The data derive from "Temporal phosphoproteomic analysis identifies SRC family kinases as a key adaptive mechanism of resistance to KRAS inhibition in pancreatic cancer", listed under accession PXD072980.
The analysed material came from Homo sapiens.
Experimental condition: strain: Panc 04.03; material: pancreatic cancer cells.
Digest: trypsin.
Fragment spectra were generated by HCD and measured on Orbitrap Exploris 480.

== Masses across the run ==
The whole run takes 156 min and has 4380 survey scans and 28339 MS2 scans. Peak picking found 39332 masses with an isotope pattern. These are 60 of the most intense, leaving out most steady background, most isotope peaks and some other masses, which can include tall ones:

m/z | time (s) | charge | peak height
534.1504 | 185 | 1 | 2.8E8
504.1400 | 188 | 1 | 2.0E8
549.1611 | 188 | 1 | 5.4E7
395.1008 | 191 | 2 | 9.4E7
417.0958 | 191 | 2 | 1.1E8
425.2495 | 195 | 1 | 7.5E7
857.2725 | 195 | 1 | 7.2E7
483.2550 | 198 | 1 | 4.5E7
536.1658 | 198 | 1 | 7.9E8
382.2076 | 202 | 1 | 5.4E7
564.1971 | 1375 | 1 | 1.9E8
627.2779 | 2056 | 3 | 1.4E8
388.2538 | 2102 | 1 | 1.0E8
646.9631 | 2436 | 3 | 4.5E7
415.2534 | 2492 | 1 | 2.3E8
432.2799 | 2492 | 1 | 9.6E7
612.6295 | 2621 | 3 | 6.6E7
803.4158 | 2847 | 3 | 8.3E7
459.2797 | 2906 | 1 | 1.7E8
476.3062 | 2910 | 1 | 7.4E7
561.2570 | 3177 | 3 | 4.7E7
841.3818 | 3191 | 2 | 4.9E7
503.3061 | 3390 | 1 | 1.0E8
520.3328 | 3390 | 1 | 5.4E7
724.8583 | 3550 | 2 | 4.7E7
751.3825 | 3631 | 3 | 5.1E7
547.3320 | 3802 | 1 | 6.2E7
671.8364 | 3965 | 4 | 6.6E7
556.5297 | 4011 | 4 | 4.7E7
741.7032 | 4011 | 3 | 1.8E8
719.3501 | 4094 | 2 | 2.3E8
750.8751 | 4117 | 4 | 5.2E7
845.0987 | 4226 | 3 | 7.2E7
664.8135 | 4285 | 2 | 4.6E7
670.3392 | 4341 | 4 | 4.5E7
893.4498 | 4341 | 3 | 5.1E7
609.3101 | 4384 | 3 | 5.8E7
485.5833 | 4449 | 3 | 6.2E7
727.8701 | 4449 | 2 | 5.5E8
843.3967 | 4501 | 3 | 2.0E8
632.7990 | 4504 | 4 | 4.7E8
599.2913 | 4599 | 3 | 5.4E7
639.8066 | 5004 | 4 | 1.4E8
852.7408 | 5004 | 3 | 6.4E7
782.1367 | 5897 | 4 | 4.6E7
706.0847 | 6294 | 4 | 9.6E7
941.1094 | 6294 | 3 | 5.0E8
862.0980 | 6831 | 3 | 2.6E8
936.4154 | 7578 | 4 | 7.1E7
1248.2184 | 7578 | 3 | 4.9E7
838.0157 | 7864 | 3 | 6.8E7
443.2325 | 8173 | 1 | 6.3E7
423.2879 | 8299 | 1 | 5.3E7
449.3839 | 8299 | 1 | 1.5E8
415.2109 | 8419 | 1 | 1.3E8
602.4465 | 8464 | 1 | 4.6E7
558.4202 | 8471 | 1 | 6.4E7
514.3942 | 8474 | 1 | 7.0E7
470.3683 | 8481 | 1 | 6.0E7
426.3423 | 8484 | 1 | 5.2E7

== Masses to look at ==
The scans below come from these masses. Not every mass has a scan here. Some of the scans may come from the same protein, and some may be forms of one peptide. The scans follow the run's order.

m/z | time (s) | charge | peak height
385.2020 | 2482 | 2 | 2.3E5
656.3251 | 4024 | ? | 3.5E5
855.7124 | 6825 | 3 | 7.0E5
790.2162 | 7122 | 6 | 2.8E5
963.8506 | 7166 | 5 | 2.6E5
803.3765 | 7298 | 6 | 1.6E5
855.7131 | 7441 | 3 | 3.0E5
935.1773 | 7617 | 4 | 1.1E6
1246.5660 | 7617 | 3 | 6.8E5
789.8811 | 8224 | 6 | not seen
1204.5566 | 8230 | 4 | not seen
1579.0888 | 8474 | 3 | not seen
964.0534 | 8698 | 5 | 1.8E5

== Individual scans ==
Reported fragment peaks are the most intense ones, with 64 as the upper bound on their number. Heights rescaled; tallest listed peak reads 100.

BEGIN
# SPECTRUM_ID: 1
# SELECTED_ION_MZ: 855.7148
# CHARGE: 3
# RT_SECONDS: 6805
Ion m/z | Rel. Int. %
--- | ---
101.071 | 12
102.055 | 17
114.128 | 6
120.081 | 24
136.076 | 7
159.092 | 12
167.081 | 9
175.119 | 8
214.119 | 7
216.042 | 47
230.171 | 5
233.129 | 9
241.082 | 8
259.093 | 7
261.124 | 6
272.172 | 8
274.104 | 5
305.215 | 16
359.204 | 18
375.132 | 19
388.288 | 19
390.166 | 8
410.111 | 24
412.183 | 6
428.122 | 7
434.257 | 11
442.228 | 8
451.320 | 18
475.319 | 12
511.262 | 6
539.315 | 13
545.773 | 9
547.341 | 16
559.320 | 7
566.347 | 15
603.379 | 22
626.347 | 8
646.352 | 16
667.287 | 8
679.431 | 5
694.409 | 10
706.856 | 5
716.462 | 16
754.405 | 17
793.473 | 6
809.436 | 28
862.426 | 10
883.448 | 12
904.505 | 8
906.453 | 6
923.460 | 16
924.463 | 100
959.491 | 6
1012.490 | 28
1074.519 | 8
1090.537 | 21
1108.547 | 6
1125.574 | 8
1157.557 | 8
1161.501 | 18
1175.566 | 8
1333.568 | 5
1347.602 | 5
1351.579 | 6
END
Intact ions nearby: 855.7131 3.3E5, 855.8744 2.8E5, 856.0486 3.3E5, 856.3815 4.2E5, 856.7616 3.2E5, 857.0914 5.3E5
Fragment assignments: y2 +LY(ph) 375.132 | b2 +(tmtpro)-AY 539.315 | b3 +S 626.347 | b4 +Q 754.405 | b5 +E 883.448 | b6 +E 1012.490 | b7 +I 1125.574 | b7-NH3 1108.547 | imm(Q) 101.071 | imm(E) 102.055 | imm(F) 120.081 | imm(Y) 136.076 | imm(Y(ph)) 216.042 | cleaved tag 305.215
Candidate: (tmtpro)-AYSQEEITQGFEETGDTLY(ph)
Reliability: 90%
Other possibilities: none in contention

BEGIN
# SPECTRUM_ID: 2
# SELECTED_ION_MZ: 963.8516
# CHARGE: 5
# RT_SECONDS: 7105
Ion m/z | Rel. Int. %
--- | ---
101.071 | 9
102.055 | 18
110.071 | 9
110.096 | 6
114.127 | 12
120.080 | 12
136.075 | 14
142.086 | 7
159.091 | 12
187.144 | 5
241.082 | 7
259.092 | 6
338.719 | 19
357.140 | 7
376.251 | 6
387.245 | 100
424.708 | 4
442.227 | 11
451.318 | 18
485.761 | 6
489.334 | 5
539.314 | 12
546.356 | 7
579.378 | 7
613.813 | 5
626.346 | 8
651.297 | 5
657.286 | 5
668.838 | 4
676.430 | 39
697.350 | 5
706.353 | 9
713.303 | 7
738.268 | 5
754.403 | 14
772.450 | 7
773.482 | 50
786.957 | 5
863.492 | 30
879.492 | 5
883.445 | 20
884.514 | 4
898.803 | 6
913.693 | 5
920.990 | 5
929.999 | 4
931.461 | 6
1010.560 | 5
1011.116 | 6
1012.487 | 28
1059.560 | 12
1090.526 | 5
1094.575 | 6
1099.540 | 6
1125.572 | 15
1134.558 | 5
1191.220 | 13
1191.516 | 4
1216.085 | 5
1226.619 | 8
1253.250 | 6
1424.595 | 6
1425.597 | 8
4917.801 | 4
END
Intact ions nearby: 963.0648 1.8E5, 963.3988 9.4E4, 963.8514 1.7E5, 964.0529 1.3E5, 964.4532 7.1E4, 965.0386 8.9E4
Fragment assignments: y1 +K(tmtpro) 451.318 | y2 +Q 579.378 | y3 +P 676.430 | y3 2+ 338.719 | y4 +P 773.482 | y4 2+ 387.245 | y16 2+ 1134.558 | b1 +(tmtpro)-A 376.251 | b2 +Y 539.314 | b3 +S 626.346 | b4 +Q 754.403 | b5 +E 883.445 | b6 +E 1012.487 | b7 +I 1125.572 | b8 +T 1226.619 | y5-NH3 884.514 | y15-NH3 2+ 1090.526 | int EE-H2O 241.082 | int EE 259.092 | imm(Q) 101.071 | imm(E) 102.055 | imm(H) 110.071 | imm(F) 120.080 | imm(Y) 136.075
Candidate: (tmtpro)-AYSQEEITQGFEETGDTLY(ph)APY(ph)STHFQLQNQPPQK(tmtpro) at M+1
Reliability: 25%
Other possibilities: (tmtpro)-AYSQEEITQGFEET(ph)GDTLYAPY(ph)STHFQLQNQPPQK(tmtpro) at M+1 - 15%; (tmtpro)-AYSQEEITQGFEETGDT(ph)LYAPY(ph)STHFQLQNQPPQK(tmtpro) at M+1 - 15%; (tmtpro)-AYSQEEITQGFEET(ph)GDTLY(ph)APYSTHFQLQNQPPQK(tmtpro) at M+1 - 10%

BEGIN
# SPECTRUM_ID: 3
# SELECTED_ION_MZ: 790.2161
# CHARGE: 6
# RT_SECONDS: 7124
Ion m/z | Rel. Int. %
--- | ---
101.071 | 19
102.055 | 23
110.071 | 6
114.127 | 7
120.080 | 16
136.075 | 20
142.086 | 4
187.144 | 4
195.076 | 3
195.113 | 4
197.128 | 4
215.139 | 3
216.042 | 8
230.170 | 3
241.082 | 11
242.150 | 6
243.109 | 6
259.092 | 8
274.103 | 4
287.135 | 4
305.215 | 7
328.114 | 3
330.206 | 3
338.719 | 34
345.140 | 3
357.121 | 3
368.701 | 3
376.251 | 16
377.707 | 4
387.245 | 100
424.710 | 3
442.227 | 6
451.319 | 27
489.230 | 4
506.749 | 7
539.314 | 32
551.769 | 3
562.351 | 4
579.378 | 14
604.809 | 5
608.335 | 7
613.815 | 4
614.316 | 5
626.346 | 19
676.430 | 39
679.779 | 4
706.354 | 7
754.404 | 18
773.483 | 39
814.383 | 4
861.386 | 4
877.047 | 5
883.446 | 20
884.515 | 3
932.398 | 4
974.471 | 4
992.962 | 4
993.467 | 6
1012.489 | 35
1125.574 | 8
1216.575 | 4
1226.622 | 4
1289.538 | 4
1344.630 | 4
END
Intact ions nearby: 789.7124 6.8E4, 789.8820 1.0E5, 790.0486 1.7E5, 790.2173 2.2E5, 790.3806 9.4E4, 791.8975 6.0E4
Fragment assignments: y1 +K(tmtpro) 451.319 | y2 +Q 579.378 | y3 +P 676.430 | y3 2+ 338.719 | y4 +P 773.483 | y4 2+ 387.245 | b1 +(tmtpro)-A 376.251 | b2 +Y 539.314 | b3 +S 626.346 | b4 +Q 754.404 | b5 +E 883.446 | b6 +E 1012.489 | b7 +I 1125.574 | b8 +T 1226.622 | y2-NH3 562.351 | y3-NH3 2+ 330.206 | y5-NH3 884.515 | b3-H2O 608.335 | int IT-CO 187.144 | int PP 195.113 | int IT-H2O 197.128 | int IT 215.139 | int EE-H2O 241.082 | int QL 242.150 | int QN 243.109 | int EE 259.092 | int TGD 274.103 | int TQG 287.135 | int SQE 345.140 | imm(Q) 101.071 | imm(E) 102.055 | imm(H) 110.071 | imm(F) 120.080 | imm(Y) 136.075 | imm(Y(ph)) 216.042 | cleaved tag 305.215
Candidate: (tmtpro)-AYSQEEITQGFEETGDTLYAPY(ph)STHFQLQNQPPQK(tmtpro) at M+2
Reliability: 40%
Other possibilities: (tmtpro)-AYSQEEITQGFEETGDTLY(ph)APYSTHFQLQNQPPQK(tmtpro) at M+2 - 40%

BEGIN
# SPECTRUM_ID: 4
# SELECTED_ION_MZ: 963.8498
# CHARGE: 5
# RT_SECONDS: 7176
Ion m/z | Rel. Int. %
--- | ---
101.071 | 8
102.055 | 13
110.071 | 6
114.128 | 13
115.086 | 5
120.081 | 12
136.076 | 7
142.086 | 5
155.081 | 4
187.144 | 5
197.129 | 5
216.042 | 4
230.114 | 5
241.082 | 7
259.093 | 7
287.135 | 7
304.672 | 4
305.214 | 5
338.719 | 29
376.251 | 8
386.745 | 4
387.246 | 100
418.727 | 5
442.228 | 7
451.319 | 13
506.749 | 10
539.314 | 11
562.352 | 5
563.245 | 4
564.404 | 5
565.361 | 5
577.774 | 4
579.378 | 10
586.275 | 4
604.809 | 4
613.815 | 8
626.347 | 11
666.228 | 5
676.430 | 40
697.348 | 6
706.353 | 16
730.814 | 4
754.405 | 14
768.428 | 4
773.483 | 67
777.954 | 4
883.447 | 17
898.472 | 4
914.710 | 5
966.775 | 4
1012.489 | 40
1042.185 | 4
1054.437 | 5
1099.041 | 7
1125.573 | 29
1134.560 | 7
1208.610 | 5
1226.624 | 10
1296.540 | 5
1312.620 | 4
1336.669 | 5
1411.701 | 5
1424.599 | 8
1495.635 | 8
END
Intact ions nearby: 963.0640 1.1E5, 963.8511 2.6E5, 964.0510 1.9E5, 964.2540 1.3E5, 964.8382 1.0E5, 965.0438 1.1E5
Fragment assignments: y1 +K(tmtpro) 451.319 | y2 +Q 579.378 | y3 +P 676.430 | y3 2+ 338.719 | y4 +P 773.483 | y4 2+ 387.246 | y15 2+ 1099.041 | y16 2+ +A 1134.560 | y18 2+ +LY(ph) 1312.620 | b1 +(tmtpro)-A 376.251 | b2 +Y 539.314 | b3 +S 626.347 | b4 +Q 754.405 | b5 +E 883.447 | b6 +E 1012.489 | b7 +I 1125.573 | b8 +T 1226.624 | b10 +QG 1411.701 | y2-NH3 562.352 | b8-H2O 1208.610 | b9-H2O 1336.669 | int TQ 230.114 | int EE-H2O 241.082 | int EE 259.093 | int TQG 287.135 | int PY(ph)STH 666.228 | imm(Q) 101.071 | imm(E) 102.055 | imm(H) 110.071 | imm(F) 120.081 | imm(Y) 136.076 | imm(Y(ph)) 216.042 | cleaved tag 305.214
Candidate: (tmtpro)-AYSQEEITQGFEETGDTLY(ph)APY(ph)STHFQLQNQPPQK(tmtpro) at M+1
Reliability: 85%
Other possibilities: none in contention

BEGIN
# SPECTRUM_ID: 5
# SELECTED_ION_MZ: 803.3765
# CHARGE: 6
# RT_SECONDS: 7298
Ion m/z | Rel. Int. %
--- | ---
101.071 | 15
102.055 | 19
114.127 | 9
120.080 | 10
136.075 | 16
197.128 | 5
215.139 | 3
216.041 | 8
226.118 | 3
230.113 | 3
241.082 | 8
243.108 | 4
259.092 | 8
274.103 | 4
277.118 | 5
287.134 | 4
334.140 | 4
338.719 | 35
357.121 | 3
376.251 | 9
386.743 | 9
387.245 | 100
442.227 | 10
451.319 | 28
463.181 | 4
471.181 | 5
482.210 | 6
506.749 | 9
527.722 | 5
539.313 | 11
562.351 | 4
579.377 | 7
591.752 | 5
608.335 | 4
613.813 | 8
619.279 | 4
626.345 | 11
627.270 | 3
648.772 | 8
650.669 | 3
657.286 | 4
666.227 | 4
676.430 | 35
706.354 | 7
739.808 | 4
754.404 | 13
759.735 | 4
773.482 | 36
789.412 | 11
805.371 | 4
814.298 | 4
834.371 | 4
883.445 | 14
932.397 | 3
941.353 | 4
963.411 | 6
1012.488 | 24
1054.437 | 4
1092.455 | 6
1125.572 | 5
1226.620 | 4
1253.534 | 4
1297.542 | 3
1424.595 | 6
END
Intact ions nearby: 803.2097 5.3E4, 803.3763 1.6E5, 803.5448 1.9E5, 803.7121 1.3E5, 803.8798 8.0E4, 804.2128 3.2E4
Fragment assignments: y1 +K(tmtpro) 451.319 | y2 +Q 579.377 | y3 +P 676.430 | y3 2+ 338.719 | y4 +P 773.482 | y4 2+ 387.245 | b1 +(tmtpro)-A 376.251 | b2 +Y 539.313 | b3 +S 626.345 | b4 +Q 754.404 | b5 +E 883.445 | b6 +E 1012.488 | b7 +I 1125.572 | b8 +T 1226.620 | y2-NH3 562.351 | b3-H2O 608.335 | int IT-H2O 197.128 | int IT 215.139 | int QP 226.118 | int TQ 230.113 | int EE-H2O 241.082 | int QN 243.108 | int EE 259.092 | int TGD 274.103 | int FE 277.118 | int TQG 287.134 | int GFE 334.140 | int LY(ph) 357.121 | int GFEE 463.181 | int PY(ph)STH 666.227 | imm(Q) 101.071 | imm(E) 102.055 | imm(F) 120.080 | imm(Y) 136.075 | imm(Y(ph)) 216.041
Candidate: (tmtpro)-AYSQEEITQGFEETGDTLY(ph)APY(ph)STHFQLQNQPPQK(tmtpro) at M+1
Reliability: 55%
Other possibilities: none in contention

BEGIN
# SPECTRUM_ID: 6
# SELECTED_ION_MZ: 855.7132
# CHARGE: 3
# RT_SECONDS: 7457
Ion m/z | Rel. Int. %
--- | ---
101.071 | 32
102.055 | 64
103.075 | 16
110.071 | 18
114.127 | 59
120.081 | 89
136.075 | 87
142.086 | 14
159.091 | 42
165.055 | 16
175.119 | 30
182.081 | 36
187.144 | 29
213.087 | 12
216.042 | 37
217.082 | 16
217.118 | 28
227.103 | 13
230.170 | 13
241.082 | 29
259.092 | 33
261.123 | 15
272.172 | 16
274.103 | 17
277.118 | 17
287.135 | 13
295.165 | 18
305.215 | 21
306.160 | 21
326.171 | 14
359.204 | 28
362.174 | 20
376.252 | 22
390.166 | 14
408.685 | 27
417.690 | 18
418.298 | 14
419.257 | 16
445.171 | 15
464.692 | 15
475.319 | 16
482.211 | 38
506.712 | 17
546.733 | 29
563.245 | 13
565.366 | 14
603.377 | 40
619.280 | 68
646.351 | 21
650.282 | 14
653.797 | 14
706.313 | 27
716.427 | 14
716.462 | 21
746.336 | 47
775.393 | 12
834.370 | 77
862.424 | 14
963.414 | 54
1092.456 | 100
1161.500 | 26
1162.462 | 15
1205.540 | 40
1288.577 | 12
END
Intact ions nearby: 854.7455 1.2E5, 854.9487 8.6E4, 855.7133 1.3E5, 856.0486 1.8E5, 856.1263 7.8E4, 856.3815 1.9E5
Fragment assignments: y1 +Y 182.081 | y2 +L 295.165 | b1 +(tmtpro)-A 376.252 | b2 +Y(ph) 619.280 | b3 +S 706.313 | b4 +Q 834.370 | b5 +E 963.414 | b6 +E 1092.456 | b7 +I 1205.540 | b8-H2O 1288.577 | int TGD 274.103 | int TQG 287.135 | imm(Q) 101.071 | imm(E) 102.055 | imm(F) 120.081 | imm(Y) 136.075 | imm(Y(ph)) 216.042 | cleaved tag 305.215
Candidate: (tmtpro)-AY(ph)SQEEITQGFEETGDTLY
Reliability: 99%
Other possibilities: none in contention

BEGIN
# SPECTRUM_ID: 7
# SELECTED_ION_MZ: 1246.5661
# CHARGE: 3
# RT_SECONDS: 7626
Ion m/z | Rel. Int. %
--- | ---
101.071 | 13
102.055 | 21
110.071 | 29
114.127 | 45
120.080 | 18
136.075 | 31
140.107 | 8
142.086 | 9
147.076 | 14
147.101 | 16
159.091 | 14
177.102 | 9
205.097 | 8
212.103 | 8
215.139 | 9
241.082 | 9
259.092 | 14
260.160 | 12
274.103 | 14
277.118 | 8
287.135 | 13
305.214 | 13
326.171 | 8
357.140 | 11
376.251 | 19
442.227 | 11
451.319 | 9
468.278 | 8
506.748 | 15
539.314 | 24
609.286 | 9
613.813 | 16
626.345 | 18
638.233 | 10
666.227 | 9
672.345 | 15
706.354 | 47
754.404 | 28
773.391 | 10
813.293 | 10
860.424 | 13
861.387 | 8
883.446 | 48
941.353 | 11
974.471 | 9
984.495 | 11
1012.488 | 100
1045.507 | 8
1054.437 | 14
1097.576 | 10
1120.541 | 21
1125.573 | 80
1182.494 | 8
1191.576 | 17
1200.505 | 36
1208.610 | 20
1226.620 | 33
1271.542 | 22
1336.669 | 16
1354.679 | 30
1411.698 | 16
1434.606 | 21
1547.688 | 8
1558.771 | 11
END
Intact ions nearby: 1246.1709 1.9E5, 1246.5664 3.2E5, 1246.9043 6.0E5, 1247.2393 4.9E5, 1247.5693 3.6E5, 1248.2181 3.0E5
Compared with scan 1, this peptide measures about 1172.55 Da heavier. Shared peaks include scan 1's b2, b3, b4, b5, b6 and b7. Moved by the same mass: that scan's y2 to 1547.688 (y12 here).
Fragment assignments: y1 +Q 147.076 | y2 +L 260.160 | y5 +HFQ 672.345 | y6 +T 773.391 | y7 +S 860.424 | y9 +PY(ph) 1200.505 | y10 +A 1271.542 | y11 +Y 1434.606 | y12 +L 1547.688 | b1 +(tmtpro)-A 376.251 | b2 +Y 539.314 | b3 +S 626.345 | b4 +Q 754.404 | b5 +E 883.446 | b6 +E 1012.488 | b7 +I 1125.573 | b8 +T 1226.620 | b9 +Q 1354.679 | b10 +G 1411.698 | b11 +F 1558.771 | y9-H2O 1182.494 | b8-H2O 1208.610 | b9-H2O 1336.669 | a6 984.495 | a7 1097.576 | int GF-CO 177.102 | int GF 205.097 | int IT 215.139 | int EE-H2O 241.082 | int EE 259.092 | int TGD 274.103 | int FE 277.118 | int TQG 287.135 | int PY(ph)STH 666.227 | int PY(ph)STHF 813.293 | imm(Q) 101.071 | imm(E) 102.055 | imm(H) 110.071 | imm(F) 120.080 | imm(Y) 136.075 | cleaved tag 305.214
Candidate: (tmtpro)-AYSQEEITQGFEETGDTLYAPY(ph)STHFQLQ
Reliability: 95%
Other possibilities: none in contention

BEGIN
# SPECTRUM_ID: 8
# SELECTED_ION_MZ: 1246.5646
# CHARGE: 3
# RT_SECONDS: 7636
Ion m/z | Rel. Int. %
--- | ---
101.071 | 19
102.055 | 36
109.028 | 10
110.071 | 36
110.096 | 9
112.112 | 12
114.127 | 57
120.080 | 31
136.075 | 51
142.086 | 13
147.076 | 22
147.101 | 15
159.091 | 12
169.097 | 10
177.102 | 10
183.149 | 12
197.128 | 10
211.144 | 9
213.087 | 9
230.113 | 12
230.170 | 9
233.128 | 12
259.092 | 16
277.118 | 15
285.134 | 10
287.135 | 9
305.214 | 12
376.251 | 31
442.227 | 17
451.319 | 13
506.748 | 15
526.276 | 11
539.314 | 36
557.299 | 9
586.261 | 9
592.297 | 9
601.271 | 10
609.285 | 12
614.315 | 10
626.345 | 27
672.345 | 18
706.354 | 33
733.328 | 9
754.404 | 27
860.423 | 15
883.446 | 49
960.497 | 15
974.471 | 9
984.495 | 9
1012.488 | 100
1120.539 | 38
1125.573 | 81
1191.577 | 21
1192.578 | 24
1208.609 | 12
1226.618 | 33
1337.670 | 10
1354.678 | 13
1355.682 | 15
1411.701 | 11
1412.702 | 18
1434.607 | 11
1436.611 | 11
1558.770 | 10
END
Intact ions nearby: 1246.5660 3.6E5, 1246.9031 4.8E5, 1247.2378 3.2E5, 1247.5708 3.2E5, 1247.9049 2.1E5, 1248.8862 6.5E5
The same precursor as scan 7 and at about the same time. A modification may sit on another residue here, which would move the fragments between the two sites. The peaks in common include scan 7's b8, b9, b10, b11, y1, y5, y7 and y11.
Fragment assignments: y1 +Q 147.076 | y5 672.345 | y7 +ST 860.423 | y9 +PY 1120.539 | y10 +A 1191.577 | y11 +Y(ph) 1434.607 | b1 +(tmtpro)-A 376.251 | b2 +Y 539.314 | b3 +S 626.345 | b4 +Q 754.404 | b5 +E 883.446 | b6 +E 1012.488 | b7 +I 1125.573 | b8 +T 1226.618 | b9 +Q 1354.678 | b10 +G 1411.701 | b11 +F 1558.770 | b8-H2O 1208.609 | a6 984.495 | int AP 169.097 | int TQ 230.113 | int EE 259.092 | int FE 277.118 | int HF 285.134 | int TQG 287.135 | int HFQL 526.276 | int PYSTH 586.261 | int PYSTHF 733.328 | imm(Q) 101.071 | imm(E) 102.055 | imm(H) 110.071 | imm(F) 120.080 | imm(Y) 136.075 | cleaved tag 305.214 | y10 iso1 1192.578 | b9 iso1 1355.682 | b10 iso1 1412.702
Candidate: (tmtpro)-AYSQEEITQGFEETGDTLY(ph)APYSTHFQLQ
Reliability: 98%
Other possibilities: none in contention

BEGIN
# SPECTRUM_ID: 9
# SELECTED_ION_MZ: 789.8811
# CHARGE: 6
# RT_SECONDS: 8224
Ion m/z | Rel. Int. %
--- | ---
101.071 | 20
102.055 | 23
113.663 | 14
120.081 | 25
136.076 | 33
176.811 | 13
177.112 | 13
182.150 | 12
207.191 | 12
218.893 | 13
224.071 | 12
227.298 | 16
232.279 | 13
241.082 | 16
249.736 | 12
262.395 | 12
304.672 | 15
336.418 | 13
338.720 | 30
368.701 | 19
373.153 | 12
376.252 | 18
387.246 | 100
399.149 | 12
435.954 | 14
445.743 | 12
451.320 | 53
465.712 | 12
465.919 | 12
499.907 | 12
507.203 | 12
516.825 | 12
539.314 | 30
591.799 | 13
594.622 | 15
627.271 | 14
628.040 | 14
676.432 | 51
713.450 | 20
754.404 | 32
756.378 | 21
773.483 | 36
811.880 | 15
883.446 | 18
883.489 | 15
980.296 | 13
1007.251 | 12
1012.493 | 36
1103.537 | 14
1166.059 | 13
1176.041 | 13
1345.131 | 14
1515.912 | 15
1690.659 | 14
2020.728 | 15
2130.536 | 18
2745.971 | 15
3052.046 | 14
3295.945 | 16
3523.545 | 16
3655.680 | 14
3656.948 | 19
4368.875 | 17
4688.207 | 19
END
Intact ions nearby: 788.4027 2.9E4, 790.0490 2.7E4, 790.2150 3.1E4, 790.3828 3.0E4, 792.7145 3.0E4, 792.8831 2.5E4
Fragment assignments: y1 +K(tmtpro) 451.320 | y3 +PQ 676.432 | y3 2+ 338.720 | y4 +P 773.483 | y4 2+ 387.246 | b1 +(tmtpro)-A 376.252 | b2 +Y 539.314 | b4 +SQ 754.404 | b5 +E 883.446 | b6 +E 1012.493 | imm(Q) 101.071 | imm(E) 102.055 | imm(F) 120.081 | imm(Y) 136.076
Candidate: (tmtpro)-AYSQEEITQGFEETGDTLYAPY(ph)STHFQLQNQPPQK(tmtpro)
Reliability: 20%
Other possibilities: (tmtpro)-AYSQEEITQGFEETGDTLY(ph)APYSTHFQLQNQPPQK(tmtpro) - 15%; (tmtpro)-AYSQEEIT(ph)QGFEETGDTLYAPYSTHFQLQNQPPQK(tmtpro) - 5%

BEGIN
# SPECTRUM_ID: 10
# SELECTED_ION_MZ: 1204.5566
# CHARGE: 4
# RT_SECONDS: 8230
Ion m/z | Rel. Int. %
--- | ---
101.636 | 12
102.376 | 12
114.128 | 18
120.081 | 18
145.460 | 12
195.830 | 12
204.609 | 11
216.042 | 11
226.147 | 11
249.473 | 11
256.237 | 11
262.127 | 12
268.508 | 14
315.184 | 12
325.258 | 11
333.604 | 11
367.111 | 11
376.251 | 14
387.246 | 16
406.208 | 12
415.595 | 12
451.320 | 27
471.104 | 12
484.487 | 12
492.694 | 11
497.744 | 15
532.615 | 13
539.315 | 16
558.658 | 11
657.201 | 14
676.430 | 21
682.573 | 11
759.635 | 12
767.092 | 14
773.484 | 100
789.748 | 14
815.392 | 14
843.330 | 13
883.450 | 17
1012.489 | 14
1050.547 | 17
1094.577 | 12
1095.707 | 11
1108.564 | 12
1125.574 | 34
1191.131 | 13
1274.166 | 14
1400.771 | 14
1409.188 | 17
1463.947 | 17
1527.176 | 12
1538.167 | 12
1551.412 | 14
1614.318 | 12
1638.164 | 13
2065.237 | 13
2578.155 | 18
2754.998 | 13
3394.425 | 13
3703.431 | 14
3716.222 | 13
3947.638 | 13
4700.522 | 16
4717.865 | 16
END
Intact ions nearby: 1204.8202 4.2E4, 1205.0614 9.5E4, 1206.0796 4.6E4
Fragment assignments: y1 +K(tmtpro) 451.320 | y3 +PQ 676.430 | y4 +P 773.484 | y4 2+ 387.246 | y16 2+ 1094.577 | y21 2+ 1409.188 | b1 +(tmtpro)-A 376.251 | b2 +Y 539.315 | b5 +SQE 883.450 | b6 +E 1012.489 | b7 +I 1125.574 | y15-NH3 2+ 1050.547 | imm(F) 120.081 | imm(Y(ph)) 216.042
Candidate: (tmtpro)-AYSQEEITQGFEET(ph)GDTLY(ph)APYSTHFQLQNQPPQK(tmtpro) at M+1
Reliability: 25%
Other possibilities: (tmtpro)-AYSQEEIT(ph)QGFEETGDTLY(ph)APYSTHFQLQNQPPQK(tmtpro) at M+1 - 15%; (tmtpro)-AYSQEEIT(ph)Q(deam)GFEETGDT(ph)LYAPYSTHFQLQNQPPQK(tmtpro) - 15%; (tmtpro)-AYSQEEITQGFEETGDT(ph)LY(ph)APYSTHFQLQNQPPQK(tmtpro) at M+1 - 10%

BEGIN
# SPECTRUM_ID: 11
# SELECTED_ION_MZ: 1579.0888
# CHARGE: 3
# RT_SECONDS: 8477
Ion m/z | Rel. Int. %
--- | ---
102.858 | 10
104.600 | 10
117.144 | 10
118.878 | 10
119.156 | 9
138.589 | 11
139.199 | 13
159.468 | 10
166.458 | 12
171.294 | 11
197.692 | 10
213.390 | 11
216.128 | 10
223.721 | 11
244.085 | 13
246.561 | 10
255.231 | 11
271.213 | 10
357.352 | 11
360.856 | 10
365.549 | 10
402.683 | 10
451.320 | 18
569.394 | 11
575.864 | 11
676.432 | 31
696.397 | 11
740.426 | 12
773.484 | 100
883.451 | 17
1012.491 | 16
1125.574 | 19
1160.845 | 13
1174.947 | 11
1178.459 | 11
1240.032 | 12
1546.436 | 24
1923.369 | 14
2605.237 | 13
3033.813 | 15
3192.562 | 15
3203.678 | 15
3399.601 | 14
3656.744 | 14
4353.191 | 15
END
Fragment assignments: y1 +K(tmtpro) 451.320 | y3 +PQ 676.432 | y4 +P 773.484 | b5 883.451 | b6 +E 1012.491 | b7 +I 1125.574
Candidate: (tmtpro)-AYSQEEITQGFEETGDTLYAPY(ph)STHFQLQNQPPQK(tmtpro) at M+1
Reliability: 20%
Other possibilities: (tmtpro)-AYSQEEITQGFEETGDTLY(ph)APYSTHFQLQNQPPQK(tmtpro) at M+1 - 20%

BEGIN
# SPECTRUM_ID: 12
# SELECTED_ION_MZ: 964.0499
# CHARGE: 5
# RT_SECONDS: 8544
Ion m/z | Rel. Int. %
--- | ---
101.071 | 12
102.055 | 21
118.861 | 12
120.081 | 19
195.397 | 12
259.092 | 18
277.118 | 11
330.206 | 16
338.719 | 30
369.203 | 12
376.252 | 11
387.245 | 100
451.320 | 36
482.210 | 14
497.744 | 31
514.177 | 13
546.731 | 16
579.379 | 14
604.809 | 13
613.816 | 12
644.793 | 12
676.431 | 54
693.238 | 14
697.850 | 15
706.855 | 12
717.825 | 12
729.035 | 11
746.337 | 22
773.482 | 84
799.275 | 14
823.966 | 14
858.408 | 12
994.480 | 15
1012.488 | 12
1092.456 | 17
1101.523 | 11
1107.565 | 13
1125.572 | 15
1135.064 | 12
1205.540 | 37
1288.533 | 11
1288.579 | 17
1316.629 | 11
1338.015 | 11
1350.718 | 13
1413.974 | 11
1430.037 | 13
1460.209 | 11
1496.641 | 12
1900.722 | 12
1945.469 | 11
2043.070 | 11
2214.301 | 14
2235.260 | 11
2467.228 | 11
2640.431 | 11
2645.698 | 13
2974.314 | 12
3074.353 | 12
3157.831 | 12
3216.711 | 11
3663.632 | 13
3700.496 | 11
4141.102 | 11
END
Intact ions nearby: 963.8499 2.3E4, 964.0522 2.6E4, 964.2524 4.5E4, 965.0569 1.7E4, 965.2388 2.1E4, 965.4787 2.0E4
Fragment assignments: y1 +K(tmtpro) 451.320 | y2 +Q 579.379 | y3 +P 676.431 | y3 2+ 338.719 | y4 +P 773.482 | y4 2+ 387.245 | b1 +(tmtpro)-A 376.252 | b6 1092.456 | b7 +I 1205.540 | y3-NH3 2+ 330.206 | b6-H3PO4 994.480 | b7-H3PO4 1107.565 | b8-H2O 1288.579 | int EE 259.092 | int FE 277.118 | imm(Q) 101.071 | imm(E) 102.055 | imm(F) 120.081
Candidate: (tmtpro)-AYS(ph)QEEITQGFEETGDTLYAPY(ph)STHFQLQNQPPQK(tmtpro) at M+2
Reliability: 25%
Other possibilities: (tmtpro)-AYS(ph)QEEITQGFEETGDTLY(ph)APYSTHFQLQNQPPQK(tmtpro) at M+2 - 20%

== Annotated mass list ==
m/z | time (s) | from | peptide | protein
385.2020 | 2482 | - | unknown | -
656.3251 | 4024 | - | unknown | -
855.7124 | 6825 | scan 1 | (tmtpro)-AYSQEEITQGFEETGDTLY(ph) | GPRC5A
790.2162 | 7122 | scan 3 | (tmtpro)-AYSQEEITQGFEETGDTLYAPY(ph)STHFQLQNQPPQK(tmtpro) at M+2 (only a guess) | GPRC5A, if the peptide is right
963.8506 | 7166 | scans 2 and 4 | (tmtpro)-AYSQEEITQGFEETGDTLY(ph)APY(ph)STHFQLQNQPPQK(tmtpro) at M+1 | GPRC5A
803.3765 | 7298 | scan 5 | (tmtpro)-AYSQEEITQGFEETGDTLY(ph)APY(ph)STHFQLQNQPPQK(tmtpro) at M+1 (uncertain) | GPRC5A, if the peptide is right
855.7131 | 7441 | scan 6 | (tmtpro)-AY(ph)SQEEITQGFEETGDTLY | GPRC5A
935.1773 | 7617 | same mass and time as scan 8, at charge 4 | (tmtpro)-AYSQEEITQGFEETGDTLY(ph)APYSTHFQLQ | GPRC5A
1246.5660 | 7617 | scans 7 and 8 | (tmtpro)-AYSQEEITQGFEETGDTLY(ph)APYSTHFQLQ | GPRC5A
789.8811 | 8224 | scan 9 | (tmtpro)-AYSQEEITQGFEETGDTLYAPY(ph)STHFQLQNQPPQK(tmtpro) (only a guess) | GPRC5A, if the peptide is right
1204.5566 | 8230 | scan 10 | (tmtpro)-AYSQEEITQGFEET(ph)GDTLY(ph)APYSTHFQLQNQPPQK(tmtpro) at M+1 (only a guess) | GPRC5A, if the peptide is right
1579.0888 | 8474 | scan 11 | (tmtpro)-AYSQEEITQGFEETGDTLYAPY(ph)STHFQLQNQPPQK(tmtpro) at M+1 (only a guess) | GPRC5A, if the peptide is right
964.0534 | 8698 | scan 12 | (tmtpro)-AYS(ph)QEEITQGFEETGDTLYAPY(ph)STHFQLQNQPPQK(tmtpro) at M+2 (only a guess) | GPRC5A, if the peptide is right

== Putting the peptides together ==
- Scans 1, 4, 6, 7 and 8: 3 peptides of Retinoic acid-induced protein 3 (GPRC5A, Q8NFJ5). These scans cover residues 299-333 of its 357 residues. Scans 2, 3, 5, 9, 10, 11 and 12 may belong here too.